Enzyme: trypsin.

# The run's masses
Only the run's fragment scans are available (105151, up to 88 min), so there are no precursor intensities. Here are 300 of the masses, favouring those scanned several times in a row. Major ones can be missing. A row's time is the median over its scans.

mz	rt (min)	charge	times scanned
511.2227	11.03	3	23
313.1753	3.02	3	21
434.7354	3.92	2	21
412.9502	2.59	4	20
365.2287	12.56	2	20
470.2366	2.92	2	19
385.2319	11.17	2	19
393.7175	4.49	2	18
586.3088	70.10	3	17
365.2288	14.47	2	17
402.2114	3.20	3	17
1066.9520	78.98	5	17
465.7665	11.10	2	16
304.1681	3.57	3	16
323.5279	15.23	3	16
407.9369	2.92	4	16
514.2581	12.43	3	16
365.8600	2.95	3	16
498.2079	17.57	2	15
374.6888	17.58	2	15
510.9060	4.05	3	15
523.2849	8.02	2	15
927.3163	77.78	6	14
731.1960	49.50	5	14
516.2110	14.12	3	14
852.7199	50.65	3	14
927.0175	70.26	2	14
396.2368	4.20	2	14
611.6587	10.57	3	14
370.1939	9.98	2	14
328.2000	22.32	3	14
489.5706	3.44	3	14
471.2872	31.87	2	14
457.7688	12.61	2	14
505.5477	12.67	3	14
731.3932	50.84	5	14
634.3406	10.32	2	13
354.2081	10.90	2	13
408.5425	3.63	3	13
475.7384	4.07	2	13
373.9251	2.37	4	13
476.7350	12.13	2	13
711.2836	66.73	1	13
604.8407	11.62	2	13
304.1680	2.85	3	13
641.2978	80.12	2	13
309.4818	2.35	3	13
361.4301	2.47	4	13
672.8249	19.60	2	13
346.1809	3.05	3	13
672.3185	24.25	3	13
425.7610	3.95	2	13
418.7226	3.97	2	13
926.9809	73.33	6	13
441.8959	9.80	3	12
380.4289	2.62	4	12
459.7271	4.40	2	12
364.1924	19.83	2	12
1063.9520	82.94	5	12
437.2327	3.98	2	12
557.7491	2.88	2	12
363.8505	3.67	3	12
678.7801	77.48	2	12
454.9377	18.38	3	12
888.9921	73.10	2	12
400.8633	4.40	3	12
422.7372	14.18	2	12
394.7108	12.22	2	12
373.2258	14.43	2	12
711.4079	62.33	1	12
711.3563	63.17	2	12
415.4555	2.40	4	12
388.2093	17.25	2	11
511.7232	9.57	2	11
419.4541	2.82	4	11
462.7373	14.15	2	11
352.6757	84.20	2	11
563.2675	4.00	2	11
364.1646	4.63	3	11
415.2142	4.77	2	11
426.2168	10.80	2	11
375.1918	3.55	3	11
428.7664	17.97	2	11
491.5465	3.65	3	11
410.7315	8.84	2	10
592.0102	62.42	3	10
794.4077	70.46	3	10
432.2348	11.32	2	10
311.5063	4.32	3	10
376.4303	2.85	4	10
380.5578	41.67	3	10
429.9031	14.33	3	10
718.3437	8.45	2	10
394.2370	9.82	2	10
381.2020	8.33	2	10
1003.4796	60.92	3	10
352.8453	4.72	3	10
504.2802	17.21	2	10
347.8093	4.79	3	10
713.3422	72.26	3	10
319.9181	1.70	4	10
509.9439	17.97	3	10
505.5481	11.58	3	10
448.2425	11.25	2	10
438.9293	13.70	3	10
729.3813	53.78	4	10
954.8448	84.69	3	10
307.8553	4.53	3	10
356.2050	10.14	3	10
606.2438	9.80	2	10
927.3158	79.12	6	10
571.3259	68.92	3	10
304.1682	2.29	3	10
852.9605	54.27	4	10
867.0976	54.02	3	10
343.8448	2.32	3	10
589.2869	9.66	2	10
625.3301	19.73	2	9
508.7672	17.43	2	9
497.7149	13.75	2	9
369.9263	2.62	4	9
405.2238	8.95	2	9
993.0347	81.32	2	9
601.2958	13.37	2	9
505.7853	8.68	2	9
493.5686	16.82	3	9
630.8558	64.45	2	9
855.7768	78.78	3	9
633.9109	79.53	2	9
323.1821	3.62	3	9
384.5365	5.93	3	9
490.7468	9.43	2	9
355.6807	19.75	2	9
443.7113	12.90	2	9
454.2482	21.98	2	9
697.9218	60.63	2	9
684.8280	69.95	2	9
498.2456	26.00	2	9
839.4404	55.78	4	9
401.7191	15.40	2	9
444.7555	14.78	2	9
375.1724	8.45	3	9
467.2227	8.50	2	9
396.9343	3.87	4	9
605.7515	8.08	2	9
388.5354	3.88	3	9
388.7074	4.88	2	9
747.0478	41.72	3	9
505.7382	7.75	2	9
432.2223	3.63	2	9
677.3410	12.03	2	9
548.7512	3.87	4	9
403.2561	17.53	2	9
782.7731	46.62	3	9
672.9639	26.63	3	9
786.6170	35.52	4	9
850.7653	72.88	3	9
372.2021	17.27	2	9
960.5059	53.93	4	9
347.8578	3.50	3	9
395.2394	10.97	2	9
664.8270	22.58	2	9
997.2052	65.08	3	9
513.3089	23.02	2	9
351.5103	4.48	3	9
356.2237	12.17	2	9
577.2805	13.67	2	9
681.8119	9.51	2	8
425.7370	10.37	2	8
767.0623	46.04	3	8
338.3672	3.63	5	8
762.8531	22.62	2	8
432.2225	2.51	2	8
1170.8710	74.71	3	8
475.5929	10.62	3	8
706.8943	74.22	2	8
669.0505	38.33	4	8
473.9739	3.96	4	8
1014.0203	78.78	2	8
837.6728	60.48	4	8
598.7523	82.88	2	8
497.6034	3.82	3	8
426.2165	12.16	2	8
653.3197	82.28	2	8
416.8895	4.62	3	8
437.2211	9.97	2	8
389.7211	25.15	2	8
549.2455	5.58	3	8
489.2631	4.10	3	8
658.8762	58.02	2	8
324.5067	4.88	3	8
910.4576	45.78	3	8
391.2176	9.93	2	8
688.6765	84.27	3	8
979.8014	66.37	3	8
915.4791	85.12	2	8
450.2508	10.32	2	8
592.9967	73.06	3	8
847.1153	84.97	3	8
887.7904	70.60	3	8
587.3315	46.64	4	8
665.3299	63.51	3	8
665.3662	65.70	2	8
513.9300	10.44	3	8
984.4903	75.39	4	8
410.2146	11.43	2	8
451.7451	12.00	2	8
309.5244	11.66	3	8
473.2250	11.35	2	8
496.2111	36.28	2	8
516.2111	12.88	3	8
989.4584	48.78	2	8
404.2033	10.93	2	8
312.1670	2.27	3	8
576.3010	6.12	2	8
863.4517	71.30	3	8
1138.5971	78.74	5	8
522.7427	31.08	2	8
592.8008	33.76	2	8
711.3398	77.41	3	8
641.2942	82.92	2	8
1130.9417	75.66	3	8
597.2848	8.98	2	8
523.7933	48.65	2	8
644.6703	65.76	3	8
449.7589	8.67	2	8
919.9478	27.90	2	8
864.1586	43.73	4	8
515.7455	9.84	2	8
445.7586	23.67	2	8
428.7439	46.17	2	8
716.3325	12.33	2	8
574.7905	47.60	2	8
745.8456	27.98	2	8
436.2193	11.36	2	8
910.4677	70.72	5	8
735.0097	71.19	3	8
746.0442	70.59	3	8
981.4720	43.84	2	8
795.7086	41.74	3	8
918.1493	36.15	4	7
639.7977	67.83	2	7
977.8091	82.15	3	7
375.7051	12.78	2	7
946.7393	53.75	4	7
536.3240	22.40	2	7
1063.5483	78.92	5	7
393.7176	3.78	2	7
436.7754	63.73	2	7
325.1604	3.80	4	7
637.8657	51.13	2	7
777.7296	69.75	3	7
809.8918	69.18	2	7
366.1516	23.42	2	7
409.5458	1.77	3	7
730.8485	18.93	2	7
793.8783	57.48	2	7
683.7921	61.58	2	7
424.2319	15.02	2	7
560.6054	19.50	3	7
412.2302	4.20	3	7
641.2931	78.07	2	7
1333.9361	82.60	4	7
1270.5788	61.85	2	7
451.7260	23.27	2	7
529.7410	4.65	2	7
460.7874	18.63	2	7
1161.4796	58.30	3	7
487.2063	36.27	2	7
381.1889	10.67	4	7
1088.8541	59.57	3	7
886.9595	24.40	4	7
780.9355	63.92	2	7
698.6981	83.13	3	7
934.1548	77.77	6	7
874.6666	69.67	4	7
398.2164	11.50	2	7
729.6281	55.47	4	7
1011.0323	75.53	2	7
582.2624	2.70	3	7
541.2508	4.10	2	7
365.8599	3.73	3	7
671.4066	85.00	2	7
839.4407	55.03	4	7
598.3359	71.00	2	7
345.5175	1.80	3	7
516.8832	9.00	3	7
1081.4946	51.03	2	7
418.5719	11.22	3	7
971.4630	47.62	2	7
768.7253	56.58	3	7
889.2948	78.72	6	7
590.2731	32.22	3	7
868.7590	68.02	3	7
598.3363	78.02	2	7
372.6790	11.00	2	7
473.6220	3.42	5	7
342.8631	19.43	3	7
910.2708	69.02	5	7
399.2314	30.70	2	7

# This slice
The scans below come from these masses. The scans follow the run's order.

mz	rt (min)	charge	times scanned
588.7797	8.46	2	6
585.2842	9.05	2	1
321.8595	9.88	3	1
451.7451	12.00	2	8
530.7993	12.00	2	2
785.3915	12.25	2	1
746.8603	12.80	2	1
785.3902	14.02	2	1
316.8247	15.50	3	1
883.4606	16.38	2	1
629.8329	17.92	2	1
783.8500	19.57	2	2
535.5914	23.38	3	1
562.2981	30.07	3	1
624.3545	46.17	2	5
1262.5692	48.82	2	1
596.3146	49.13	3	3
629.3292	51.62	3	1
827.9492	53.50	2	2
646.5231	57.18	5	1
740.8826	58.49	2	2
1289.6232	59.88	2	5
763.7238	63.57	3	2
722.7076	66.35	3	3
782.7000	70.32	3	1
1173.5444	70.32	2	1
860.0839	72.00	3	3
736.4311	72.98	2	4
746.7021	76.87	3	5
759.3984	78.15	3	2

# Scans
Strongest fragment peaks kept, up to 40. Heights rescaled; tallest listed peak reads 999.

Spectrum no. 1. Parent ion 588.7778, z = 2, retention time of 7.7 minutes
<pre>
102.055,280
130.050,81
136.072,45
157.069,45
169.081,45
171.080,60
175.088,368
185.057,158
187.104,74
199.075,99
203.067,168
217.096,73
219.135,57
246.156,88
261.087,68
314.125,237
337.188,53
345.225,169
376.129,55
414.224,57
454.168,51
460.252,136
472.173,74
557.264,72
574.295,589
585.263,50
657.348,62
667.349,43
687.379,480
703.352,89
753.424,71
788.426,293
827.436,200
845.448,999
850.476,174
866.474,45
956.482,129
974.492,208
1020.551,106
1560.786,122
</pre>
Ranked matches:
  DSEGTINDVAR 0.99
Annotation:
<pre>
102.055,280 = imm E
130.050,81 = ?
136.072,45 = ?
157.069,45 = ?
169.081,45 = ?
171.080,60 = ?
175.088,368 = ?
185.057,158 = b2-H2O+
187.104,74 = ?
199.075,99 = ?
203.067,168 = b2+
217.096,73 = ?
219.135,57 = ?
246.156,88 = y2+
261.087,68 = ?
314.125,237 = ?
337.188,53 = ?
345.225,169 = y3+
376.129,55 = ?
414.224,57 = y8-H2O++
454.168,51 = ?
460.252,136 = y4+
472.173,74 = b5-H2O+
557.264,72 = y5-NH3+
574.295,589 = y5+
585.263,50 = ?
657.348,62 = ?
667.349,43 = ?
687.379,480 = y6+
703.352,89 = ?
753.424,71 = ?
788.426,293 = y7+
827.436,200 = y8-H2O+
845.448,999 = y8+
850.476,174 = ?
866.474,45 = ?
956.482,129 = y9-H2O+
974.492,208 = y9+
1020.551,106 = ?
1560.786,122 = ?
</pre>

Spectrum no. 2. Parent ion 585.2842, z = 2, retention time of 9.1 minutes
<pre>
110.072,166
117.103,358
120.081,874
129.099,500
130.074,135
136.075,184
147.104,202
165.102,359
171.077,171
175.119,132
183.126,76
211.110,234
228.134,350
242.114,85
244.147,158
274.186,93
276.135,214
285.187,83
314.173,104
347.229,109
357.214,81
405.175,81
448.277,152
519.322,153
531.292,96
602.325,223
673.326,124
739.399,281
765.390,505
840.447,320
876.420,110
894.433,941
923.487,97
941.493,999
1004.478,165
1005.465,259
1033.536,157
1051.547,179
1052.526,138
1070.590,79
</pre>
Ranked matches:
  FQEYAQEVR 0.99
Annotation:
<pre>
110.072,166 = ?
117.103,358 = ?
120.081,874 = imm F
129.099,500 = ?
130.074,135 = ?
136.075,184 = imm Y
147.104,202 = ?
165.102,359 = ?
171.077,171 = ?
175.119,132 = y1+
183.126,76 = ?
211.110,234 = ?
228.134,350 = ?
242.114,85 = ?
244.147,158 = ?
274.186,93 = y2+
276.135,214 = b2+
285.187,83 = ?
314.173,104 = ?
347.229,109 = ?
357.214,81 = ?
405.175,81 = b3+
448.277,152 = ?
519.322,153 = ?
531.292,96 = y4+
602.325,223 = y5+
673.326,124 = ?
739.399,281 = ?
765.390,505 = y6+
840.447,320 = ?
876.420,110 = y7-H2O+
894.433,941 = y7+
923.487,97 = ?
941.493,999 = ?
1004.478,165 = y8-H2O+
1005.465,259 = y8-NH3+
1033.536,157 = ?
1051.547,179 = ?
1052.526,138 = ?
1070.590,79 = ?
</pre>
Probable second peptide in the scan: VQTTGYATSLK/2 at m/z 584.81, with b2+ 228.134, y3+ 347.229, y4+ 448.277, y7+ 739.399, y8+ 840.447, y9+ 941.493

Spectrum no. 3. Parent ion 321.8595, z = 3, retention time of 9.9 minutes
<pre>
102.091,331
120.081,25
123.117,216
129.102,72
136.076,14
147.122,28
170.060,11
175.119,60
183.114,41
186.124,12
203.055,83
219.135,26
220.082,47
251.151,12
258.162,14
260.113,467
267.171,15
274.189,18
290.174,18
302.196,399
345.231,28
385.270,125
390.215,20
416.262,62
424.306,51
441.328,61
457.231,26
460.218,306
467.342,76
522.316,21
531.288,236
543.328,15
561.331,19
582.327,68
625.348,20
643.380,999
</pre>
Ranked matches:
  KFNINAVR selected as M+2 0.45
  anything else 0.55
Annotation:
<pre>
102.091,331 = ?
120.081,25 = imm F
123.117,216 = ?
129.102,72 = ?
136.076,14 = ?
147.122,28 = ?
170.060,11 = ?
175.119,60 = y1+
183.114,41 = ?
186.124,12 = ?
203.055,83 = ?
219.135,26 = ?
220.082,47 = ?
251.151,12 = ?
258.162,14 = b2-H2O+
260.113,467 = ?
267.171,15 = ?
274.189,18 = y2+
290.174,18 = ?
302.196,399 = ?
345.231,28 = y3+
385.270,125 = ?
390.215,20 = b3+
416.262,62 = ?
424.306,51 = ?
441.328,61 = ?
457.231,26 = ?
460.218,306 = ?
467.342,76 = ?
522.316,21 = ?
531.288,236 = ?
543.328,15 = ?
561.331,19 = ?
582.327,68 = ?
625.348,20 = ?
643.380,999 = ?
</pre>

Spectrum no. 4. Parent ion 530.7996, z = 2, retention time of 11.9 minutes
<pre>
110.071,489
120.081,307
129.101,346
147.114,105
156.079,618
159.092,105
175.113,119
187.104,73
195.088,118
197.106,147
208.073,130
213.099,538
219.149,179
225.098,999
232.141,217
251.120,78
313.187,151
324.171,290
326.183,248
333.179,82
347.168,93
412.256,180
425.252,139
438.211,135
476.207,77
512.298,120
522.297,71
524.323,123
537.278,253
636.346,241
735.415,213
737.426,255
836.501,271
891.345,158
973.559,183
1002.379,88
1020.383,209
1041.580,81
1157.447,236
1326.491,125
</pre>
Ranked matches:
  SHVNVVVIGH 0.99
Annotation:
<pre>
110.071,489 = imm H
120.081,307 = ?
129.101,346 = ?
147.114,105 = ?
156.079,618 = y1+
159.092,105 = ?
175.113,119 = ?
187.104,73 = ?
195.088,118 = y2-H2O+
197.106,147 = a2+
208.073,130 = ?
213.099,538 = y2+
219.149,179 = ?
225.098,999 = b2+
232.141,217 = ?
251.120,78 = ?
313.187,151 = int VNV
324.171,290 = b3+
326.183,248 = y3+
333.179,82 = ?
347.168,93 = ?
412.256,180 = int VNVV
425.252,139 = y4+
438.211,135 = b4+
476.207,77 = ?
512.298,120 = ?
522.297,71 = ?
524.323,123 = y5+
537.278,253 = b5+
636.346,241 = b6+
735.415,213 = b7+
737.426,255 = y7+
836.501,271 = y8+
891.345,158 = ?
973.559,183 = y9+
1002.379,88 = ?
1020.383,209 = ?
1041.580,81 = ?
1157.447,236 = ?
1326.491,125 = ?
</pre>

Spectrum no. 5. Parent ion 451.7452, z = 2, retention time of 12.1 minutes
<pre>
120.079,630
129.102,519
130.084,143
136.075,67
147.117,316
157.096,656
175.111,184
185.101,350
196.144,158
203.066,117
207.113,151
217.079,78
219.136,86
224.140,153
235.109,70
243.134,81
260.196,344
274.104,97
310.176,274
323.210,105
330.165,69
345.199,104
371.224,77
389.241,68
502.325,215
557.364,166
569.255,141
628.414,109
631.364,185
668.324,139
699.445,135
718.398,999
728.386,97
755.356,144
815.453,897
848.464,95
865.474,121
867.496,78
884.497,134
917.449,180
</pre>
Ranked matches:
  SPSELELK 0.99
Annotation:
<pre>
120.079,630 = ?
129.102,519 = y1-H2O+
130.084,143 = y1-NH3+
136.075,67 = ?
147.117,316 = ?
157.096,656 = a2+
175.111,184 = ?
185.101,350 = ?
196.144,158 = ?
203.066,117 = ?
207.113,151 = ?
217.079,78 = ?
219.136,86 = ?
224.140,153 = ?
235.109,70 = ?
243.134,81 = int EL
260.196,344 = y2+
274.104,97 = ?
310.176,274 = ?
323.210,105 = ?
330.165,69 = int SEL
345.199,104 = ?
371.224,77 = y3-H2O+
389.241,68 = y3+
502.325,215 = y4+
557.364,166 = ?
569.255,141 = ?
628.414,109 = ?
631.364,185 = y5+
668.324,139 = ?
699.445,135 = ?
718.398,999 = y6+
728.386,97 = ?
755.356,144 = ?
815.453,897 = y7+
848.464,95 = ?
865.474,121 = ?
867.496,78 = ?
884.497,134 = ?
917.449,180 = ?
</pre>

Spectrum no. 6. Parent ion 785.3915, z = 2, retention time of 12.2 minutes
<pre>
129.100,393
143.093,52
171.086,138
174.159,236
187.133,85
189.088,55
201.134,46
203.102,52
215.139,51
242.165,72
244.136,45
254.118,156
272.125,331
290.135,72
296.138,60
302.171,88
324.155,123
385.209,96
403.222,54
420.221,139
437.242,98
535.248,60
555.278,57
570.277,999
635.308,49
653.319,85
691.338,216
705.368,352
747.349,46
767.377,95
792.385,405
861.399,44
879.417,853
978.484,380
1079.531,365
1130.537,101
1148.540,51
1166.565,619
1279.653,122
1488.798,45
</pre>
Ranked matches:
  STTLSTVSTGVDSTGR selected as M+1 0.90
Annotation:
<pre>
129.100,393 = ?
143.093,52 = ?
171.086,138 = ?
174.159,236 = ?
187.133,85 = ?
189.088,55 = b2+
201.134,46 = ?
203.102,52 = int TT
215.139,51 = int TL
242.165,72 = ?
244.136,45 = ?
254.118,156 = ?
272.125,331 = b3-H2O+
290.135,72 = b3+
296.138,60 = ?
302.171,88 = int TLS
324.155,123 = ?
385.209,96 = b4-H2O+
403.222,54 = b4+
420.221,139 = y4+
437.242,98 = ?
535.248,60 = y5+
555.278,57 = ?
570.277,999 = ?
635.308,49 = ?
653.319,85 = ?
691.338,216 = y7+
705.368,352 = ?
747.349,46 = ?
767.377,95 = ?
792.385,405 = y8+
861.399,44 = y9-H2O+
879.417,853 = y9+
978.484,380 = y10+
1079.531,365 = y11+
1130.537,101 = ?
1148.540,51 = ?
1166.565,619 = y12+
1279.653,122 = y13+
1488.798,45 = ?
</pre>

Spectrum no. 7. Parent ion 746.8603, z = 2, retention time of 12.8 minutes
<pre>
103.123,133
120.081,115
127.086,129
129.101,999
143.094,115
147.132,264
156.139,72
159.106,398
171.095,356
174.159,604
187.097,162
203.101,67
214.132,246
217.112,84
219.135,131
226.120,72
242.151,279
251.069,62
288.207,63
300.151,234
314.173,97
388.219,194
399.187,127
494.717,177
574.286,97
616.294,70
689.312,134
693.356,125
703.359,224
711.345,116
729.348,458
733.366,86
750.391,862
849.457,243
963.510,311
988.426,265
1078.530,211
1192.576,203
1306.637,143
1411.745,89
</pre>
Ranked matches:
  SVNNDNVGNYQLR 0.99
Annotation:
<pre>
103.123,133 = ?
120.081,115 = ?
127.086,129 = ?
129.101,999 = ?
143.094,115 = ?
147.132,264 = ?
156.139,72 = ?
159.106,398 = ?
171.095,356 = ?
174.159,604 = ?
187.097,162 = ?
203.101,67 = ?
214.132,246 = ?
217.112,84 = ?
219.135,131 = ?
226.120,72 = ?
242.151,279 = ?
251.069,62 = ?
288.207,63 = y2+
300.151,234 = ?
314.173,97 = ?
388.219,194 = ?
399.187,127 = ?
494.717,177 = ?
574.286,97 = ?
616.294,70 = ?
689.312,134 = ?
693.356,125 = y5+
703.359,224 = y12++
711.345,116 = ?
729.348,458 = ?
733.366,86 = y6-NH3+
750.391,862 = y6+
849.457,243 = y7+
963.510,311 = y8+
988.426,265 = ?
1078.530,211 = y9+
1192.576,203 = y10+
1306.637,143 = y11+
1411.745,89 = ?
</pre>

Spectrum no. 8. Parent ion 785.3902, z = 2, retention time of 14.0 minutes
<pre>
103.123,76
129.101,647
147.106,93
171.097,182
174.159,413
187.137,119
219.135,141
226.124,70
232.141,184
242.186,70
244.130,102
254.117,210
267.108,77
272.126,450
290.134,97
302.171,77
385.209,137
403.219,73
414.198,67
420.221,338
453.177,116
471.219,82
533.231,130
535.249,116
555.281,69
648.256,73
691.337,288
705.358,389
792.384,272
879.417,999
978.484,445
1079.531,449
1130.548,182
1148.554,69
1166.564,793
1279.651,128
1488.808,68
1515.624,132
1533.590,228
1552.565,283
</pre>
Ranked matches:
  STTLSTVSTGVDSTGR selected as M+1 0.90
Annotation:
<pre>
103.123,76 = ?
129.101,647 = ?
147.106,93 = ?
171.097,182 = ?
174.159,413 = ?
187.137,119 = ?
219.135,141 = ?
226.124,70 = ?
232.141,184 = y2+
242.186,70 = ?
244.130,102 = ?
254.117,210 = ?
267.108,77 = ?
272.126,450 = b3-H2O+
290.134,97 = b3+
302.171,77 = int TLS
385.209,137 = b4-H2O+
403.219,73 = b4+
414.198,67 = ?
420.221,338 = y4+
453.177,116 = ?
471.219,82 = ?
533.231,130 = ?
535.249,116 = y5+
555.281,69 = ?
648.256,73 = ?
691.337,288 = y7+
705.358,389 = ?
792.384,272 = y8+
879.417,999 = y9+
978.484,445 = y10+
1079.531,449 = y11+
1130.548,182 = ?
1148.554,69 = y12-H2O+
1166.564,793 = y12+
1279.651,128 = y13+
1488.808,68 = ?
1515.624,132 = ?
1533.590,228 = ?
1552.565,283 = ?
</pre>

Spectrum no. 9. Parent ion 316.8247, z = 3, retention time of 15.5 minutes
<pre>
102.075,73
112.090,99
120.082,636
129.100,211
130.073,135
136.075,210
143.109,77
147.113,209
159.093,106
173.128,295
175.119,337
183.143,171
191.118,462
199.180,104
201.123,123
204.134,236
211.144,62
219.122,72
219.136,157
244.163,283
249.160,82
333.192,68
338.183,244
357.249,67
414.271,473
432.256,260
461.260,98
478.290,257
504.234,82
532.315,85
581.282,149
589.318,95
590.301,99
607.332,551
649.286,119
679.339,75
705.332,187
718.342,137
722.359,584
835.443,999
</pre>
Ranked matches:
  DLHGWYR selected as M+2 0.75
  anything else 0.25
Annotation:
<pre>
102.075,73 = ?
112.090,99 = ?
120.082,636 = ?
129.100,211 = ?
130.073,135 = ?
136.075,210 = imm Y
143.109,77 = ?
147.113,209 = ?
159.093,106 = imm W
173.128,295 = ?
175.119,337 = y1+
183.143,171 = ?
191.118,462 = ?
199.180,104 = ?
201.123,123 = a2+
204.134,236 = ?
211.144,62 = ?
219.122,72 = ?
219.136,157 = ?
244.163,283 = ?
249.160,82 = ?
333.192,68 = ?
338.183,244 = y2+
357.249,67 = ?
414.271,473 = ?
432.256,260 = ?
461.260,98 = ?
478.290,257 = ?
504.234,82 = ?
532.315,85 = ?
581.282,149 = y4+
589.318,95 = ?
590.301,99 = ?
607.332,551 = ?
649.286,119 = ?
679.339,75 = ?
705.332,187 = ?
718.342,137 = y5+
722.359,584 = ?
835.443,999 = ?
</pre>

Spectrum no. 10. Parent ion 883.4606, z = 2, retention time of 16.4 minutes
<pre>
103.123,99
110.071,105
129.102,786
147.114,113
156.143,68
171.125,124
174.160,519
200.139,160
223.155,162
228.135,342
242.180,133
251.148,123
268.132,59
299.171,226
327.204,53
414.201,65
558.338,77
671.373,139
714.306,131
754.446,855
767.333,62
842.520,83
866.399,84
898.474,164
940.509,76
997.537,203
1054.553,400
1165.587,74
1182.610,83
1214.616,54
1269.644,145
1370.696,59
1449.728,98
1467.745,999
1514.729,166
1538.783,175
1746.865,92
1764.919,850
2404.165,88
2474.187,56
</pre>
Ranked matches:
  NLAPTSQGGGEPPTGALAK 0.99
Annotation:
<pre>
103.123,99 = ?
110.071,105 = ?
129.102,786 = y1-H2O+
147.114,113 = y1+
156.143,68 = ?
171.125,124 = ?
174.160,519 = ?
200.139,160 = a2+
223.155,162 = ?
228.135,342 = b2+
242.180,133 = ?
251.148,123 = ?
268.132,59 = ?
299.171,226 = b3+
327.204,53 = ?
414.201,65 = int PTSQ
558.338,77 = ?
671.373,139 = ?
714.306,131 = ?
754.446,855 = y8+
767.333,62 = ?
842.520,83 = ?
866.399,84 = b10-NH3+
898.474,164 = ?
940.509,76 = y10+
997.537,203 = y11+
1054.553,400 = y12+
1165.587,74 = y13-NH3+
1182.610,83 = y13+
1214.616,54 = ?
1269.644,145 = y14+
1370.696,59 = y15+
1449.728,98 = y16-H2O+
1467.745,999 = y16+
1514.729,166 = ?
1538.783,175 = y17+
1746.865,92 = ?
1764.919,850 = ?
2404.165,88 = ?
2474.187,56 = ?
</pre>

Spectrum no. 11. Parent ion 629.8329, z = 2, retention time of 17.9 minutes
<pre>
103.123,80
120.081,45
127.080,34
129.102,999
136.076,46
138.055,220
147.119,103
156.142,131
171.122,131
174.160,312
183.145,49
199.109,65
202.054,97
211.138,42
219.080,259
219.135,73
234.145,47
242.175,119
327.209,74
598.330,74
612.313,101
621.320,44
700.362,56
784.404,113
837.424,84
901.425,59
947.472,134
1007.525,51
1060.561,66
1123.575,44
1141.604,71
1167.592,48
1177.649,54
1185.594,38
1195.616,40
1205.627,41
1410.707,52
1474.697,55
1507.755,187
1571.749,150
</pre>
Ranked matches:
  TPLYWGHAVSK 0.90
Annotation:
<pre>
103.123,80 = ?
120.081,45 = ?
127.080,34 = ?
129.102,999 = y1-H2O+
136.076,46 = imm Y
138.055,220 = ?
147.119,103 = ?
156.142,131 = ?
171.122,131 = ?
174.160,312 = ?
183.145,49 = ?
199.109,65 = b2+
202.054,97 = ?
211.138,42 = ?
219.080,259 = ?
219.135,73 = ?
234.145,47 = y2+
242.175,119 = ?
327.209,74 = ?
598.330,74 = y6+
612.313,101 = ?
621.320,44 = parent-NH3++
700.362,56 = ?
784.404,113 = y7+
837.424,84 = ?
901.425,59 = ?
947.472,134 = y8+
1007.525,51 = ?
1060.561,66 = y9+
1123.575,44 = ?
1141.604,71 = ?
1167.592,48 = ?
1177.649,54 = ?
1185.594,38 = ?
1195.616,40 = ?
1205.627,41 = ?
1410.707,52 = ?
1474.697,55 = ?
1507.755,187 = ?
1571.749,150 = ?
</pre>

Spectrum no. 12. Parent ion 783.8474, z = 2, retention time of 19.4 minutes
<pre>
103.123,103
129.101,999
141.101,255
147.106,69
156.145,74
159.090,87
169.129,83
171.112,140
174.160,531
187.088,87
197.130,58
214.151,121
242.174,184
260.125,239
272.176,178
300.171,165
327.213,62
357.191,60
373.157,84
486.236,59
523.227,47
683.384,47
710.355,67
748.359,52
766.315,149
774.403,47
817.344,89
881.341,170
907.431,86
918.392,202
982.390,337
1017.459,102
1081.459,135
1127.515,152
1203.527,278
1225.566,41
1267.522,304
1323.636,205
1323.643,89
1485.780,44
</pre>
Ranked matches:
  LWGEVTENDSM[Oxidation]NR 0.99
Annotation:
<pre>
103.123,103 = ?
129.101,999 = ?
141.101,255 = ?
147.106,69 = ?
156.145,74 = ?
159.090,87 = imm W
169.129,83 = ?
171.112,140 = ?
174.160,531 = ?
187.088,87 = ?
197.130,58 = ?
214.151,121 = ?
242.174,184 = ?
260.125,239 = ?
272.176,178 = a2+
300.171,165 = b2+
327.213,62 = ?
357.191,60 = b3+
373.157,84 = ?
486.236,59 = b4+
523.227,47 = y4+
683.384,47 = ?
710.355,67 = ?
748.359,52 = ?
766.315,149 = ?
774.403,47 = ?
817.344,89 = y7-CH4SO+
881.341,170 = y7+
907.431,86 = ?
918.392,202 = y8-CH4SO+
982.390,337 = y8+
1017.459,102 = y9-CH4SO+
1081.459,135 = y9+
1127.515,152 = ?
1203.527,278 = y11-CH4SO+
1225.566,41 = ?
1267.522,304 = y11+
1323.636,205 = ?
1323.643,89 = ?
1485.780,44 = ?
</pre>

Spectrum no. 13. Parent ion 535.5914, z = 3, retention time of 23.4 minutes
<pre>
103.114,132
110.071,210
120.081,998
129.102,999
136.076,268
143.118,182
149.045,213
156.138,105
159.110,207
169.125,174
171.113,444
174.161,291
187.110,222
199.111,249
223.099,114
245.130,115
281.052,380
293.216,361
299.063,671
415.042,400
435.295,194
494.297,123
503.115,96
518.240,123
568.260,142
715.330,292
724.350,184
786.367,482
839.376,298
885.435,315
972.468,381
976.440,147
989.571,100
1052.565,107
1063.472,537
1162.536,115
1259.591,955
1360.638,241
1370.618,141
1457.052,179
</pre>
Ranked matches:
  FPTPVSHN[Deamidated]DDLYAK 0.99
Annotation:
<pre>
103.114,132 = ?
110.071,210 = imm H
120.081,998 = imm F
129.102,999 = y1-H2O+
136.076,268 = imm Y
143.118,182 = ?
149.045,213 = ?
156.138,105 = ?
159.110,207 = ?
169.125,174 = ?
171.113,444 = ?
174.161,291 = ?
187.110,222 = ?
199.111,249 = ?
223.099,114 = ?
245.130,115 = b2+
281.052,380 = ?
293.216,361 = ?
299.063,671 = ?
415.042,400 = ?
435.295,194 = ?
494.297,123 = y4+
503.115,96 = ?
518.240,123 = ?
568.260,142 = ?
715.330,292 = ?
724.350,184 = y6+
786.367,482 = ?
839.376,298 = y7+
885.435,315 = ?
972.468,381 = ?
976.440,147 = y8+
989.571,100 = ?
1052.565,107 = ?
1063.472,537 = y9+
1162.536,115 = y10+
1259.591,955 = y11+
1360.638,241 = y12+
1370.618,141 = ?
1457.052,179 = ?
</pre>

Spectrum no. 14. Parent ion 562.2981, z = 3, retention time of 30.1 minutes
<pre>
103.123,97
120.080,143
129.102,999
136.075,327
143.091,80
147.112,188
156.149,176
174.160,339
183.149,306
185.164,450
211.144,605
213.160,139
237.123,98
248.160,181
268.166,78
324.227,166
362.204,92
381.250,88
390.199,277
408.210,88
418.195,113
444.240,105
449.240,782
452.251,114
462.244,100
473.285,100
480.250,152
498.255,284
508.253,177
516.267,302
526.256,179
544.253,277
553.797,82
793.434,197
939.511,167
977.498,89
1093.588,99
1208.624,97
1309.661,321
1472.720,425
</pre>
Ranked matches:
  VLYTDDGKFEGIVTK 0.99
Annotation:
<pre>
103.123,97 = ?
120.080,143 = imm F
129.102,999 = y1-H2O+
136.075,327 = imm Y
143.091,80 = ?
147.112,188 = y1+
156.149,176 = ?
174.160,339 = ?
183.149,306 = ?
185.164,450 = a2+
211.144,605 = ?
213.160,139 = b2+
237.123,98 = ?
248.160,181 = y2+
268.166,78 = ?
324.227,166 = ?
362.204,92 = ?
381.250,88 = ?
390.199,277 = ?
408.210,88 = ?
418.195,113 = ?
444.240,105 = ?
449.240,782 = ?
452.251,114 = ?
462.244,100 = ?
473.285,100 = ?
480.250,152 = ?
498.255,284 = ?
508.253,177 = ?
516.267,302 = ?
526.256,179 = ?
544.253,277 = ?
553.797,82 = ?
793.434,197 = y7+
939.511,167 = ?
977.498,89 = ?
1093.588,99 = y10+
1208.624,97 = y11+
1309.661,321 = y12+
1472.720,425 = y13+
</pre>

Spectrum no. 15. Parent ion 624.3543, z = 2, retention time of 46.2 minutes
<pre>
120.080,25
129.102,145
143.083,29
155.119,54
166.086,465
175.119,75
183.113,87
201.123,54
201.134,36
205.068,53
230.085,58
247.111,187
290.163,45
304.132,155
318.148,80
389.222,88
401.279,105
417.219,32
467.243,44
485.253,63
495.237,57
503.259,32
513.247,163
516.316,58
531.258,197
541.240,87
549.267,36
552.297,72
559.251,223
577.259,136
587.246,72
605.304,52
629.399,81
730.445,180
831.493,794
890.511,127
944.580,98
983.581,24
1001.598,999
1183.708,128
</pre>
Ranked matches:
  VM[Oxidation]GITTLDIIR 0.99
Annotation:
<pre>
120.080,25 = ?
129.102,145 = ?
143.083,29 = ?
155.119,54 = ?
166.086,465 = ?
175.119,75 = y1+
183.113,87 = b2-CH4SO+
201.123,54 = ?
201.134,36 = ?
205.068,53 = ?
230.085,58 = ?
247.111,187 = b2+
290.163,45 = ?
304.132,155 = b3+
318.148,80 = int M[Oxidation]GI
389.222,88 = a4+
401.279,105 = ?
417.219,32 = b4+
467.243,44 = ?
485.253,63 = ?
495.237,57 = ?
503.259,32 = ?
513.247,163 = ?
516.316,58 = y4+
531.258,197 = ?
541.240,87 = ?
549.267,36 = ?
552.297,72 = ?
559.251,223 = ?
577.259,136 = ?
587.246,72 = ?
605.304,52 = ?
629.399,81 = y5+
730.445,180 = y6+
831.493,794 = y7+
890.511,127 = ?
944.580,98 = y8+
983.581,24 = y9-H2O+
1001.598,999 = y9+
1183.708,128 = ?
</pre>

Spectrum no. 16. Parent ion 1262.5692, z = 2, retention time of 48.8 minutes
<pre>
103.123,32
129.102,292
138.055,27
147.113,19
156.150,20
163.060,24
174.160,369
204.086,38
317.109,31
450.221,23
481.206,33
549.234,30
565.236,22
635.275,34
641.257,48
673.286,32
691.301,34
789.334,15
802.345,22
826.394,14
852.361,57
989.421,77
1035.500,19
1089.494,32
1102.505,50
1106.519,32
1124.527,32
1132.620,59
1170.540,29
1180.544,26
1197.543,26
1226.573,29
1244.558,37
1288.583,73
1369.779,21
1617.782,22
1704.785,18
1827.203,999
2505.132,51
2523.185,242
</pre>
Ranked matches:
  SNDFNLQSTEVWLHSEADSSEK selected as M+1 0.90
Annotation:
<pre>
103.123,32 = ?
129.102,292 = y1-H2O+
138.055,27 = ?
147.113,19 = y1+
156.150,20 = ?
163.060,24 = ?
174.160,369 = ?
204.086,38 = ?
317.109,31 = b3+
450.221,23 = y4+
481.206,33 = ?
549.234,30 = ?
565.236,22 = ?
635.275,34 = ?
641.257,48 = ?
673.286,32 = ?
691.301,34 = b6+
789.334,15 = ?
802.345,22 = b7-NH3+
826.394,14 = ?
852.361,57 = y8+
989.421,77 = y9+
1035.500,19 = ?
1089.494,32 = ?
1102.505,50 = y10+
1106.519,32 = ?
1124.527,32 = ?
1132.620,59 = ?
1170.540,29 = ?
1180.544,26 = ?
1197.543,26 = ?
1226.573,29 = ?
1244.558,37 = ?
1288.583,73 = y11+
1369.779,21 = ?
1617.782,22 = ?
1704.785,18 = y15+
1827.203,999 = ?
2505.132,51 = ?
2523.185,242 = ?
</pre>

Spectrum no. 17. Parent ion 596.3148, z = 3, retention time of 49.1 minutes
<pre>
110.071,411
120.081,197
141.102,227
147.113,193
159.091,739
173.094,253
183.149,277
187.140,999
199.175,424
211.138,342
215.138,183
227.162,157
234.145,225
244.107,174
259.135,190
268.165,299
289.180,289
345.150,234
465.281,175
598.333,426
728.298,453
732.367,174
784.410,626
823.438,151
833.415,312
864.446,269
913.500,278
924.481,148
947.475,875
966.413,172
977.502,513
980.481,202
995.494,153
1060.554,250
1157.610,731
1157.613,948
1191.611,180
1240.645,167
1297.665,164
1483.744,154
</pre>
Relative to scan 11, the neutral mass is about 528.27 Da heavier. Recurring here: scan 11's y2+, y6+, y7+, y8+ and y9+.
Ranked matches:
  ATIWGTPLYWGHAVSK 0.99
Annotation:
<pre>
110.071,411 = imm H
120.081,197 = ?
141.102,227 = ?
147.113,193 = y1+
159.091,739 = imm W
173.094,253 = b2+
183.149,277 = ?
187.140,999 = ?
199.175,424 = ?
211.138,342 = ?
215.138,183 = int TI
227.162,157 = ?
234.145,225 = y2+
244.107,174 = int WG
259.135,190 = ?
268.165,299 = b3-H2O+
289.180,289 = ?
345.150,234 = ?
465.281,175 = ?
598.333,426 = y6+
728.298,453 = ?
732.367,174 = ?
784.410,626 = y7+
823.438,151 = ?
833.415,312 = ?
864.446,269 = ?
913.500,278 = ?
924.481,148 = ?
947.475,875 = y8+
966.413,172 = ?
977.502,513 = ?
980.481,202 = ?
995.494,153 = ?
1060.554,250 = y9+
1157.610,731 = y10+
1157.613,948 = ?
1191.611,180 = ?
1240.645,167 = y11-H2O+
1297.665,164 = y12-H2O+
1483.744,154 = y13-H2O+
</pre>

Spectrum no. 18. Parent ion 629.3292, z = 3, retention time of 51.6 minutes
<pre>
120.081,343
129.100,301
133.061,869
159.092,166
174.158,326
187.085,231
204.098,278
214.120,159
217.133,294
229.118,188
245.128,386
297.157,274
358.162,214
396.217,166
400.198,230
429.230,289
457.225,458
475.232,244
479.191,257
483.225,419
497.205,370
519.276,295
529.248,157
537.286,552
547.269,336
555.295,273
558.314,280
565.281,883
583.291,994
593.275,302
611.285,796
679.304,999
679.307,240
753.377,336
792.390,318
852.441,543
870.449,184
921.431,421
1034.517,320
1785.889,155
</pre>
Ranked matches:
  VEEVPAQVLELPYEDR 0.90
Annotation:
<pre>
120.081,343 = ?
129.100,301 = ?
133.061,869 = ?
159.092,166 = ?
174.158,326 = ?
187.085,231 = ?
204.098,278 = ?
214.120,159 = ?
217.133,294 = ?
229.118,188 = b2+
245.128,386 = ?
297.157,274 = int PAQ
358.162,214 = b3+
396.217,166 = ?
400.198,230 = ?
429.230,289 = ?
457.225,458 = b4+
475.232,244 = ?
479.191,257 = ?
483.225,419 = ?
497.205,370 = ?
519.276,295 = ?
529.248,157 = ?
537.286,552 = ?
547.269,336 = ?
555.295,273 = ?
558.314,280 = ?
565.281,883 = ?
583.291,994 = ?
593.275,302 = ?
611.285,796 = ?
679.304,999 = y5+
679.307,240 = ?
753.377,336 = b7+
792.390,318 = y6+
852.441,543 = b8+
870.449,184 = ?
921.431,421 = y7+
1034.517,320 = y8+
1785.889,155 = ?
</pre>

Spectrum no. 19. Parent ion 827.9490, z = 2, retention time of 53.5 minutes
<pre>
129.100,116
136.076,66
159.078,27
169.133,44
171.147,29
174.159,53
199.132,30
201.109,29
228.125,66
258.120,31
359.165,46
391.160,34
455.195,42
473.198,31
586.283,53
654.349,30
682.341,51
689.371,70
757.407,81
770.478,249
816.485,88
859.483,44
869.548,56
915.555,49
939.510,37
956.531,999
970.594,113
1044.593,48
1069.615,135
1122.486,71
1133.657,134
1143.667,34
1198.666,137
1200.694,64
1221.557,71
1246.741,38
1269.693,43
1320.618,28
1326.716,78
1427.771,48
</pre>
Ranked matches:
  LNTGAEIPGIGLGTWR 0.99
Annotation:
<pre>
129.100,116 = ?
136.076,66 = ?
159.078,27 = int TG
169.133,44 = ?
171.147,29 = ?
174.159,53 = ?
199.132,30 = ?
201.109,29 = ?
228.125,66 = ?
258.120,31 = ?
359.165,46 = ?
391.160,34 = ?
455.195,42 = ?
473.198,31 = ?
586.283,53 = b6+
654.349,30 = ?
682.341,51 = b7-NH3+
689.371,70 = y6+
757.407,81 = ?
770.478,249 = ?
816.485,88 = ?
859.483,44 = y8+
869.548,56 = ?
915.555,49 = ?
939.510,37 = y9-NH3+
956.531,999 = y9+
970.594,113 = ?
1044.593,48 = ?
1069.615,135 = y10+
1122.486,71 = ?
1133.657,134 = ?
1143.667,34 = ?
1198.666,137 = y11+
1200.694,64 = ?
1221.557,71 = ?
1246.741,38 = ?
1269.693,43 = y12+
1320.618,28 = ?
1326.716,78 = y13+
1427.771,48 = y14+
</pre>

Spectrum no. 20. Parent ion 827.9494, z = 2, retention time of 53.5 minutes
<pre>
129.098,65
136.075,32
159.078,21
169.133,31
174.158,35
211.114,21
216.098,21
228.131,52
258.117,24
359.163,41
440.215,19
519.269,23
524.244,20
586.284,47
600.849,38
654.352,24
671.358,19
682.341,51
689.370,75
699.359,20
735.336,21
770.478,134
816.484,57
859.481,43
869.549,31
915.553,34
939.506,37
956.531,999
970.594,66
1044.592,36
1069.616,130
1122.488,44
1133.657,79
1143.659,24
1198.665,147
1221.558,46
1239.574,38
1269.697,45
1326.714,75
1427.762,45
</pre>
Same precursor as scan 19 and at about the same time. Recurring here: that scan's y6+, y8+, y9+, y10+, y11+, y12+, y13+ and y14+.
Ranked matches:
  LNTGAEIPGIGLGTWR 0.99
Annotation:
<pre>
129.098,65 = ?
136.075,32 = ?
159.078,21 = int TG
169.133,31 = ?
174.158,35 = ?
211.114,21 = ?
216.098,21 = int NT
228.131,52 = b2+
258.117,24 = ?
359.163,41 = ?
440.215,19 = b5-NH3+
519.269,23 = y4+
524.244,20 = ?
586.284,47 = b6+
600.849,38 = ?
654.352,24 = ?
671.358,19 = y6-H2O+
682.341,51 = b7-NH3+
689.370,75 = y6+
699.359,20 = b7+
735.336,21 = ?
770.478,134 = ?
816.484,57 = ?
859.481,43 = y8+
869.549,31 = ?
915.553,34 = ?
939.506,37 = y9-NH3+
956.531,999 = y9+
970.594,66 = ?
1044.592,36 = ?
1069.616,130 = y10+
1122.488,44 = ?
1133.657,79 = ?
1143.659,24 = ?
1198.665,147 = y11+
1221.558,46 = ?
1239.574,38 = ?
1269.697,45 = y12+
1326.714,75 = y13+
1427.762,45 = y14+
</pre>

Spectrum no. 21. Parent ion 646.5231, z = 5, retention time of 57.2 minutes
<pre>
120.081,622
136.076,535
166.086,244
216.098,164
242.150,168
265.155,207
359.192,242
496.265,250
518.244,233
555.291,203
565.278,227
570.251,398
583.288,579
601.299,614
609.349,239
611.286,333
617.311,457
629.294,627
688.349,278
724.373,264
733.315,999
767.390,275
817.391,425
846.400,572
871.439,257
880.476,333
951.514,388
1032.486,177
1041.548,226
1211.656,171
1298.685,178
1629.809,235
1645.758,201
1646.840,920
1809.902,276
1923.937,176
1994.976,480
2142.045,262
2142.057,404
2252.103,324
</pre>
Ranked matches:
  KDDPNYILQFANYPNHSGLGLFDIHSPR 0.99
Annotation:
<pre>
120.081,622 = imm F
136.076,535 = imm Y
166.086,244 = ?
216.098,164 = ?
242.150,168 = int LQ
265.155,207 = ?
359.192,242 = ?
496.265,250 = y4+
518.244,233 = ?
555.291,203 = ?
565.278,227 = ?
570.251,398 = b5+
583.288,579 = ?
601.299,614 = ?
609.349,239 = y5+
611.286,333 = ?
617.311,457 = ?
629.294,627 = ?
688.349,278 = ?
724.373,264 = y6+
733.315,999 = b6+
767.390,275 = ?
817.391,425 = ?
846.400,572 = b7+
871.439,257 = y7+
880.476,333 = ?
951.514,388 = ?
1032.486,177 = ?
1041.548,226 = y9+
1211.656,171 = y11+
1298.685,178 = y12+
1629.809,235 = y15-NH3+
1645.758,201 = ?
1646.840,920 = y15+
1809.902,276 = y16+
1923.937,176 = y17+
1994.976,480 = y18+
2142.045,262 = ?
2142.057,404 = y19+
2252.103,324 = y20-H2O+
</pre>

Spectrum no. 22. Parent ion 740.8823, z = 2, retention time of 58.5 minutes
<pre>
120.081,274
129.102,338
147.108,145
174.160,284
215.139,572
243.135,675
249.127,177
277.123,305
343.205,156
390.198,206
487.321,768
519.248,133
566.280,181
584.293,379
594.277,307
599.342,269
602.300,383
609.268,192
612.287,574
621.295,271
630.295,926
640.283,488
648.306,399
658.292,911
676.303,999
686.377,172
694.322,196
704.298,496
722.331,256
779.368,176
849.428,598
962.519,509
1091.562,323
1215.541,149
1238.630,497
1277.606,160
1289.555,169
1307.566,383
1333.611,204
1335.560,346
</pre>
Ranked matches:
  IEFELYDDIVPK 0.90
Annotation:
<pre>
120.081,274 = imm F
129.102,338 = y1-H2O+
147.108,145 = ?
174.160,284 = ?
215.139,572 = a2+
243.135,675 = b2+
249.127,177 = ?
277.123,305 = ?
343.205,156 = ?
390.198,206 = b3+
487.321,768 = ?
519.248,133 = b4+
566.280,181 = ?
584.293,379 = ?
594.277,307 = ?
599.342,269 = ?
602.300,383 = ?
609.268,192 = ?
612.287,574 = ?
621.295,271 = ?
630.295,926 = ?
640.283,488 = ?
648.306,399 = ?
658.292,911 = ?
676.303,999 = ?
686.377,172 = y6+
694.322,196 = ?
704.298,496 = ?
722.331,256 = ?
779.368,176 = ?
849.428,598 = y7+
962.519,509 = y8+
1091.562,323 = y9+
1215.541,149 = ?
1238.630,497 = y10+
1277.606,160 = ?
1289.555,169 = ?
1307.566,383 = ?
1333.611,204 = ?
1335.560,346 = ?
</pre>

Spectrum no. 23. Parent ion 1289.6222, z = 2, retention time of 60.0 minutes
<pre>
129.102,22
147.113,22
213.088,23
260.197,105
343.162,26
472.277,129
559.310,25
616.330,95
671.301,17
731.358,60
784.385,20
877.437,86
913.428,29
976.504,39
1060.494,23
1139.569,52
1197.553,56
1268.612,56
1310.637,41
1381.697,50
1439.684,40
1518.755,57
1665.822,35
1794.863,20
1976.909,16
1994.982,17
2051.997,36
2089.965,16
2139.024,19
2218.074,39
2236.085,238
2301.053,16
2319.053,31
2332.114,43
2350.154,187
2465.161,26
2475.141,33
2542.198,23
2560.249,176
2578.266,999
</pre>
Ranked matches:
  LDNPSGSLEFHLEYVFNGSPDIK 0.99
Annotation:
<pre>
129.102,22 = y1-H2O+
147.113,22 = y1+
213.088,23 = int PD
260.197,105 = y2+
343.162,26 = b3+
472.277,129 = y4+
559.310,25 = y5+
616.330,95 = y6+
671.301,17 = b7+
731.358,60 = ?
784.385,20 = b8+
877.437,86 = y8+
913.428,29 = b9+
976.504,39 = y9+
1060.494,23 = b10+
1139.569,52 = y10+
1197.553,56 = b11+
1268.612,56 = y11+
1310.637,41 = b12+
1381.697,50 = y12+
1439.684,40 = b13+
1518.755,57 = y13+
1665.822,35 = y14+
1794.863,20 = y15+
1976.909,16 = ?
1994.982,17 = y17+
2051.997,36 = y18+
2089.965,16 = b19-NH3+
2139.024,19 = y19+
2218.074,39 = y20-H2O+
2236.085,238 = y20+
2301.053,16 = b21-H2O+
2319.053,31 = b21+
2332.114,43 = y21-H2O+
2350.154,187 = y21+
2465.161,26 = y22+
2475.141,33 = ?
2542.198,23 = ?
2560.249,176 = ?
2578.266,999 = ?
</pre>

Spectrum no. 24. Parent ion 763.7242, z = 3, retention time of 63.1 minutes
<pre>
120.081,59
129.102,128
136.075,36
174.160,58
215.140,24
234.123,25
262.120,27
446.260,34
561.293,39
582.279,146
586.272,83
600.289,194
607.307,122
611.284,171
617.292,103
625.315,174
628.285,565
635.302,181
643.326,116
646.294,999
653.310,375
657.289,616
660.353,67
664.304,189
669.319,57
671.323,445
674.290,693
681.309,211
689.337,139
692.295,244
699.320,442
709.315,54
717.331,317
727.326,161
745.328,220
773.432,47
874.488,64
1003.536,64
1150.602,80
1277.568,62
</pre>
Ranked matches:
  IKENYTQM[Oxidation]IFETIVDGEIK selected as M+2 0.90
Annotation:
<pre>
120.081,59 = imm F
129.102,128 = y1-H2O+
136.075,36 = imm Y
174.160,58 = ?
215.140,24 = ?
234.123,25 = ?
262.120,27 = ?
446.260,34 = y4+
561.293,39 = y5+
582.279,146 = ?
586.272,83 = ?
600.289,194 = ?
607.307,122 = ?
611.284,171 = ?
617.292,103 = ?
625.315,174 = ?
628.285,565 = ?
635.302,181 = ?
643.326,116 = y6-NH3+
646.294,999 = ?
653.310,375 = ?
657.289,616 = ?
660.353,67 = y6+
664.304,189 = ?
669.319,57 = ?
671.323,445 = ?
674.290,693 = ?
681.309,211 = ?
689.337,139 = ?
692.295,244 = ?
699.320,442 = ?
709.315,54 = ?
717.331,317 = ?
727.326,161 = ?
745.328,220 = ?
773.432,47 = y7+
874.488,64 = y8+
1003.536,64 = y9+
1150.602,80 = y10+
1277.568,62 = ?
</pre>

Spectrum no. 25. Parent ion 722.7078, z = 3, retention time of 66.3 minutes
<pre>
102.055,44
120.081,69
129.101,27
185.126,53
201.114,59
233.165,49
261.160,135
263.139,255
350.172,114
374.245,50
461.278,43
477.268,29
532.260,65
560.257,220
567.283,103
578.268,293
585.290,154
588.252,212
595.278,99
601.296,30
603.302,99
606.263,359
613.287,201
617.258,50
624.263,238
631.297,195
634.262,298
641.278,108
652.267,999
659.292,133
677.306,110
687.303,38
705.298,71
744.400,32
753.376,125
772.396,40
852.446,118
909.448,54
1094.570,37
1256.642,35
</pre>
Ranked matches:
  VFGLNNVQAEELVEFSSGVK 0.90
Annotation:
<pre>
102.055,44 = imm E
120.081,69 = imm F
129.101,27 = y1-H2O+
185.126,53 = ?
201.114,59 = ?
233.165,49 = ?
261.160,135 = ?
263.139,255 = ?
350.172,114 = ?
374.245,50 = ?
461.278,43 = ?
477.268,29 = y5+
532.260,65 = ?
560.257,220 = ?
567.283,103 = ?
578.268,293 = ?
585.290,154 = ?
588.252,212 = ?
595.278,99 = ?
601.296,30 = ?
603.302,99 = y11-H2O++
606.263,359 = ?
613.287,201 = ?
617.258,50 = ?
624.263,238 = ?
631.297,195 = ?
634.262,298 = ?
641.278,108 = ?
652.267,999 = ?
659.292,133 = ?
677.306,110 = ?
687.303,38 = ?
705.298,71 = ?
744.400,32 = b7+
753.376,125 = y7+
772.396,40 = ?
852.446,118 = y8+
909.448,54 = ?
1094.570,37 = y10+
1256.642,35 = ?
</pre>

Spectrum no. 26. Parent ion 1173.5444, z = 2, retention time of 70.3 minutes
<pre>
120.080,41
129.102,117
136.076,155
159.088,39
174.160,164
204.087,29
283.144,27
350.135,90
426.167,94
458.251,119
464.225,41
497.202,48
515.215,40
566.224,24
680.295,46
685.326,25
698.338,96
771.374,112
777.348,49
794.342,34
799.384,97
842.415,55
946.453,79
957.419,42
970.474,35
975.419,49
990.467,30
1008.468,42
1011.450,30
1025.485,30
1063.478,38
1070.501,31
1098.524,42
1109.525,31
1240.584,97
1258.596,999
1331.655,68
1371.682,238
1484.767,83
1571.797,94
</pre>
Ranked matches:
  GEYFDYSLLPSQFTSFSETK 0.90
Annotation:
<pre>
120.080,41 = imm F
129.102,117 = y1-H2O+
136.076,155 = imm Y
159.088,39 = ?
174.160,164 = ?
204.087,29 = ?
283.144,27 = ?
350.135,90 = b3+
426.167,94 = int YFD
458.251,119 = ?
464.225,41 = ?
497.202,48 = b4+
515.215,40 = ?
566.224,24 = ?
680.295,46 = ?
685.326,25 = ?
698.338,96 = y6+
771.374,112 = ?
777.348,49 = ?
794.342,34 = ?
799.384,97 = y7+
842.415,55 = ?
946.453,79 = y8+
957.419,42 = ?
970.474,35 = ?
975.419,49 = b8+
990.467,30 = y17-NH3++
1008.468,42 = ?
1011.450,30 = ?
1025.485,30 = ?
1063.478,38 = ?
1070.501,31 = ?
1098.524,42 = ?
1109.525,31 = ?
1240.584,97 = y11-H2O+
1258.596,999 = y11+
1331.655,68 = ?
1371.682,238 = y12+
1484.767,83 = y13+
1571.797,94 = y14+
</pre>

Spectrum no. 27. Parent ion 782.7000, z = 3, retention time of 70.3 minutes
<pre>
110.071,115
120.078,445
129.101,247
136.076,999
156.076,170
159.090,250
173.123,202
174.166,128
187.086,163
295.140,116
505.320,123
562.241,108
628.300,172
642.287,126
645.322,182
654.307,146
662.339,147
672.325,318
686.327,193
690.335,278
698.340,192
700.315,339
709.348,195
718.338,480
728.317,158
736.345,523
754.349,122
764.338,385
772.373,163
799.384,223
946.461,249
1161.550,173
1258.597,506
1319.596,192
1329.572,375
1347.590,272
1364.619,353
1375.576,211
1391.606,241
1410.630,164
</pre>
The same neutral mass as scan 26, in a different charge state and at about the same time. Recurring here: scan 26's y6+, y7+, y8+ and y11+.
Ranked matches:
  GEYFDYSLLPSQFTSFSETK 0.90
Annotation:
<pre>
110.071,115 = ?
120.078,445 = imm F
129.101,247 = y1-H2O+
136.076,999 = imm Y
156.076,170 = ?
159.090,250 = ?
173.123,202 = ?
174.166,128 = ?
187.086,163 = ?
295.140,116 = ?
505.320,123 = ?
562.241,108 = ?
628.300,172 = ?
642.287,126 = ?
645.322,182 = ?
654.307,146 = ?
662.339,147 = ?
672.325,318 = ?
686.327,193 = ?
690.335,278 = ?
698.340,192 = y6+
700.315,339 = ?
709.348,195 = ?
718.338,480 = ?
728.317,158 = ?
736.345,523 = ?
754.349,122 = ?
764.338,385 = ?
772.373,163 = ?
799.384,223 = y7+
946.461,249 = y8+
1161.550,173 = y10+
1258.597,506 = y11+
1319.596,192 = ?
1329.572,375 = ?
1347.590,272 = ?
1364.619,353 = ?
1375.576,211 = ?
1391.606,241 = ?
1410.630,164 = ?
</pre>

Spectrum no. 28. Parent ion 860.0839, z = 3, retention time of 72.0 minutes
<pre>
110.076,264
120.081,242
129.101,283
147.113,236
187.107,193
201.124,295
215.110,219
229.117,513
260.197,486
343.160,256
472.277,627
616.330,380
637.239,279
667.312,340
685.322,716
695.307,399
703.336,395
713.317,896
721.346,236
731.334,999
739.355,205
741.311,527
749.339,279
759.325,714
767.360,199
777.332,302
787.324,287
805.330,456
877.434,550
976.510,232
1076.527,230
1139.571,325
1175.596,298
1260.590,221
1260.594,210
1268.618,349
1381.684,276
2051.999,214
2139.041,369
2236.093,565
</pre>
Same neutral mass as scan 23, at another charge, but 12 min later. Shared peaks include scan 23's y8+, y9+, y10+, y11+, y12+, y18+, y19+ and y20+.
Ranked matches:
  LDNPSGSLEFHLEYVFNGSPDIK 0.99
Annotation:
<pre>
110.076,264 = ?
120.081,242 = imm F
129.101,283 = y1-H2O+
147.113,236 = y1+
187.107,193 = ?
201.124,295 = a2+
215.110,219 = ?
229.117,513 = b2+
260.197,486 = y2+
343.160,256 = b3+
472.277,627 = y4+
616.330,380 = y6+
637.239,279 = ?
667.312,340 = ?
685.322,716 = ?
695.307,399 = ?
703.336,395 = ?
713.317,896 = ?
721.346,236 = ?
731.334,999 = ?
739.355,205 = ?
741.311,527 = ?
749.339,279 = ?
759.325,714 = ?
767.360,199 = b8-NH3+
777.332,302 = ?
787.324,287 = ?
805.330,456 = ?
877.434,550 = y8+
976.510,232 = y9+
1076.527,230 = ?
1139.571,325 = y10+
1175.596,298 = ?
1260.590,221 = ?
1260.594,210 = ?
1268.618,349 = y11+
1381.684,276 = y12+
2051.999,214 = y18+
2139.041,369 = y19+
2236.093,565 = y20+
</pre>

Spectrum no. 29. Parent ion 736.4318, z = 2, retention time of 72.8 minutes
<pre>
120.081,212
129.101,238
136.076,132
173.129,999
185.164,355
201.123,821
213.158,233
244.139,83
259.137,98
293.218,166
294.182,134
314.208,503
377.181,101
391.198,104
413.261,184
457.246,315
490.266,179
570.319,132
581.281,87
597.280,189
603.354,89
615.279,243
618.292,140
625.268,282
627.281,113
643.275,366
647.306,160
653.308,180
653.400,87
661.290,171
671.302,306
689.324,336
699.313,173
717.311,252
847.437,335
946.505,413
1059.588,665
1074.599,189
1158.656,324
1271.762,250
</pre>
Ranked matches:
  TVLVLVNYIYFK 0.99
Annotation:
<pre>
120.081,212 = imm F
129.101,238 = y1-H2O+
136.076,132 = imm Y
173.129,999 = a2+
185.164,355 = ?
201.123,821 = b2+
213.158,233 = ?
244.139,83 = ?
259.137,98 = ?
293.218,166 = ?
294.182,134 = y2+
314.208,503 = b3+
377.181,101 = int VNY
391.198,104 = int NYI
413.261,184 = ?
457.246,315 = y3+
490.266,179 = int LVNY
570.319,132 = ?
581.281,87 = ?
597.280,189 = ?
603.354,89 = ?
615.279,243 = ?
618.292,140 = ?
625.268,282 = ?
627.281,113 = ?
643.275,366 = ?
647.306,160 = ?
653.308,180 = ?
653.400,87 = ?
661.290,171 = ?
671.302,306 = ?
689.324,336 = ?
699.313,173 = ?
717.311,252 = ?
847.437,335 = y6+
946.505,413 = y7+
1059.588,665 = y8+
1074.599,189 = ?
1158.656,324 = y9+
1271.762,250 = ?
</pre>

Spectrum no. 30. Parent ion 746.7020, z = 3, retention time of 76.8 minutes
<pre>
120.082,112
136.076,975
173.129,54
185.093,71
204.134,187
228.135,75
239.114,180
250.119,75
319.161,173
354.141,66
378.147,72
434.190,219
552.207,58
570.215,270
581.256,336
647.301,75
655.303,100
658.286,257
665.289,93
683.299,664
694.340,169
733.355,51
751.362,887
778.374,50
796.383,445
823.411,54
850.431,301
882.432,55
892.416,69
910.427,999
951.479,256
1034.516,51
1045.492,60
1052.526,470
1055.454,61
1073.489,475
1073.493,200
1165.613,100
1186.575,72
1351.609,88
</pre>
Ranked matches:
  THDTDILNYLTTVGLFDDGK 0.99
Annotation:
<pre>
120.082,112 = imm F
136.076,975 = imm Y
173.129,54 = ?
185.093,71 = ?
204.134,187 = y2+
228.135,75 = int LN
239.114,180 = b2+
250.119,75 = ?
319.161,173 = y3+
354.141,66 = b3+
378.147,72 = ?
434.190,219 = y4+
552.207,58 = b5-H2O+
570.215,270 = b5+
581.256,336 = y5+
647.301,75 = ?
655.303,100 = a6+
658.286,257 = ?
665.289,93 = b6-H2O+
683.299,664 = b6+
694.340,169 = y6+
733.355,51 = y7-H2O+
751.362,887 = y7+
778.374,50 = b7-H2O+
796.383,445 = b7+
823.411,54 = ?
850.431,301 = y8+
882.432,55 = a8+
892.416,69 = b8-H2O+
910.427,999 = b8+
951.479,256 = y9+
1034.516,51 = y10-H2O+
1045.492,60 = a9+
1052.526,470 = y10+
1055.454,61 = ?
1073.489,475 = b9+
1073.493,200 = ?
1165.613,100 = y11+
1186.575,72 = b10+
1351.609,88 = ?
</pre>

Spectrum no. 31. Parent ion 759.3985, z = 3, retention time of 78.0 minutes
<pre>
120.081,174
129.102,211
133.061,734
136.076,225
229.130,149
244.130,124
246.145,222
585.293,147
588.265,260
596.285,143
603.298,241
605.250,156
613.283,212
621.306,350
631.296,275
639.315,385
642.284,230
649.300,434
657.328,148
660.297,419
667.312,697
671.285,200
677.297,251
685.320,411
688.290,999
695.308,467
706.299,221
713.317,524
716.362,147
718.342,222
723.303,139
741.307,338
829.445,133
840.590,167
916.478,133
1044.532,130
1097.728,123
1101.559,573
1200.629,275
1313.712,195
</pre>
Ranked matches:
  ADVDGFLVGGASLKPEFVDIIN 0.60
  anything else 0.40
Annotation:
<pre>
120.081,174 = imm F
129.102,211 = ?
133.061,734 = y1+
136.076,225 = ?
229.130,149 = ?
244.130,124 = ?
246.145,222 = y2+
585.293,147 = ?
588.265,260 = ?
596.285,143 = ?
603.298,241 = ?
605.250,156 = b6+
613.283,212 = ?
621.306,350 = ?
631.296,275 = ?
639.315,385 = ?
642.284,230 = ?
649.300,434 = ?
657.328,148 = b14-NH3++
660.297,419 = ?
667.312,697 = ?
671.285,200 = ?
677.297,251 = ?
685.320,411 = ?
688.290,999 = ?
695.308,467 = ?
706.299,221 = ?
713.317,524 = ?
716.362,147 = ?
718.342,222 = b7+
723.303,139 = ?
741.307,338 = ?
829.445,133 = ?
840.590,167 = ?
916.478,133 = ?
1044.532,130 = ?
1097.728,123 = ?
1101.559,573 = ?
1200.629,275 = ?
1313.712,195 = ?
</pre>

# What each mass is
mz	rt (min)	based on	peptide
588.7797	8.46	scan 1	DSEGTINDVAR
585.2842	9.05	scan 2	FQEYAQEVR
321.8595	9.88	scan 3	KFNINAVR selected as M+2 (only a guess)
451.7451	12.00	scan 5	SPSELELK
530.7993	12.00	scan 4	SHVNVVVIGH
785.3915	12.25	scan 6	STTLSTVSTGVDSTGR selected as M+1
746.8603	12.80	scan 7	SVNNDNVGNYQLR
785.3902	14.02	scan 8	STTLSTVSTGVDSTGR selected as M+1
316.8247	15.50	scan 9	DLHGWYR selected as M+2 (uncertain)
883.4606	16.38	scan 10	NLAPTSQGGGEPPTGALAK
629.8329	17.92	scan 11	TPLYWGHAVSK
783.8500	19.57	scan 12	LWGEVTENDSM[Oxidation]NR
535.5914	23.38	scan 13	FPTPVSHN[Deamidated]DDLYAK
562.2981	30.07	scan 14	VLYTDDGKFEGIVTK
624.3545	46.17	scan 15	VM[Oxidation]GITTLDIIR
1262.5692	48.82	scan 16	SNDFNLQSTEVWLHSEADSSEK selected as M+1
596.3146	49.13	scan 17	ATIWGTPLYWGHAVSK
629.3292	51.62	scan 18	VEEVPAQVLELPYEDR
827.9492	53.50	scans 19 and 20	LNTGAEIPGIGLGTWR
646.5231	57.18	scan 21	KDDPNYILQFANYPNHSGLGLFDIHSPR
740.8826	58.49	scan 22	IEFELYDDIVPK
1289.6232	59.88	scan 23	LDNPSGSLEFHLEYVFNGSPDIK
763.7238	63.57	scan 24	IKENYTQM[Oxidation]IFETIVDGEIK selected as M+2
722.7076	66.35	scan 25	VFGLNNVQAEELVEFSSGVK
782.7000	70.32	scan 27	GEYFDYSLLPSQFTSFSETK
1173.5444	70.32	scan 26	GEYFDYSLLPSQFTSFSETK
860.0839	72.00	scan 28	LDNPSGSLEFHLEYVFNGSPDIK
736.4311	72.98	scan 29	TVLVLVNYIYFK
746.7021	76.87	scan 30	THDTDILNYLTTVGLFDDGK
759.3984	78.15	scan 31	ADVDGFLVGGASLKPEFVDIIN (uncertain)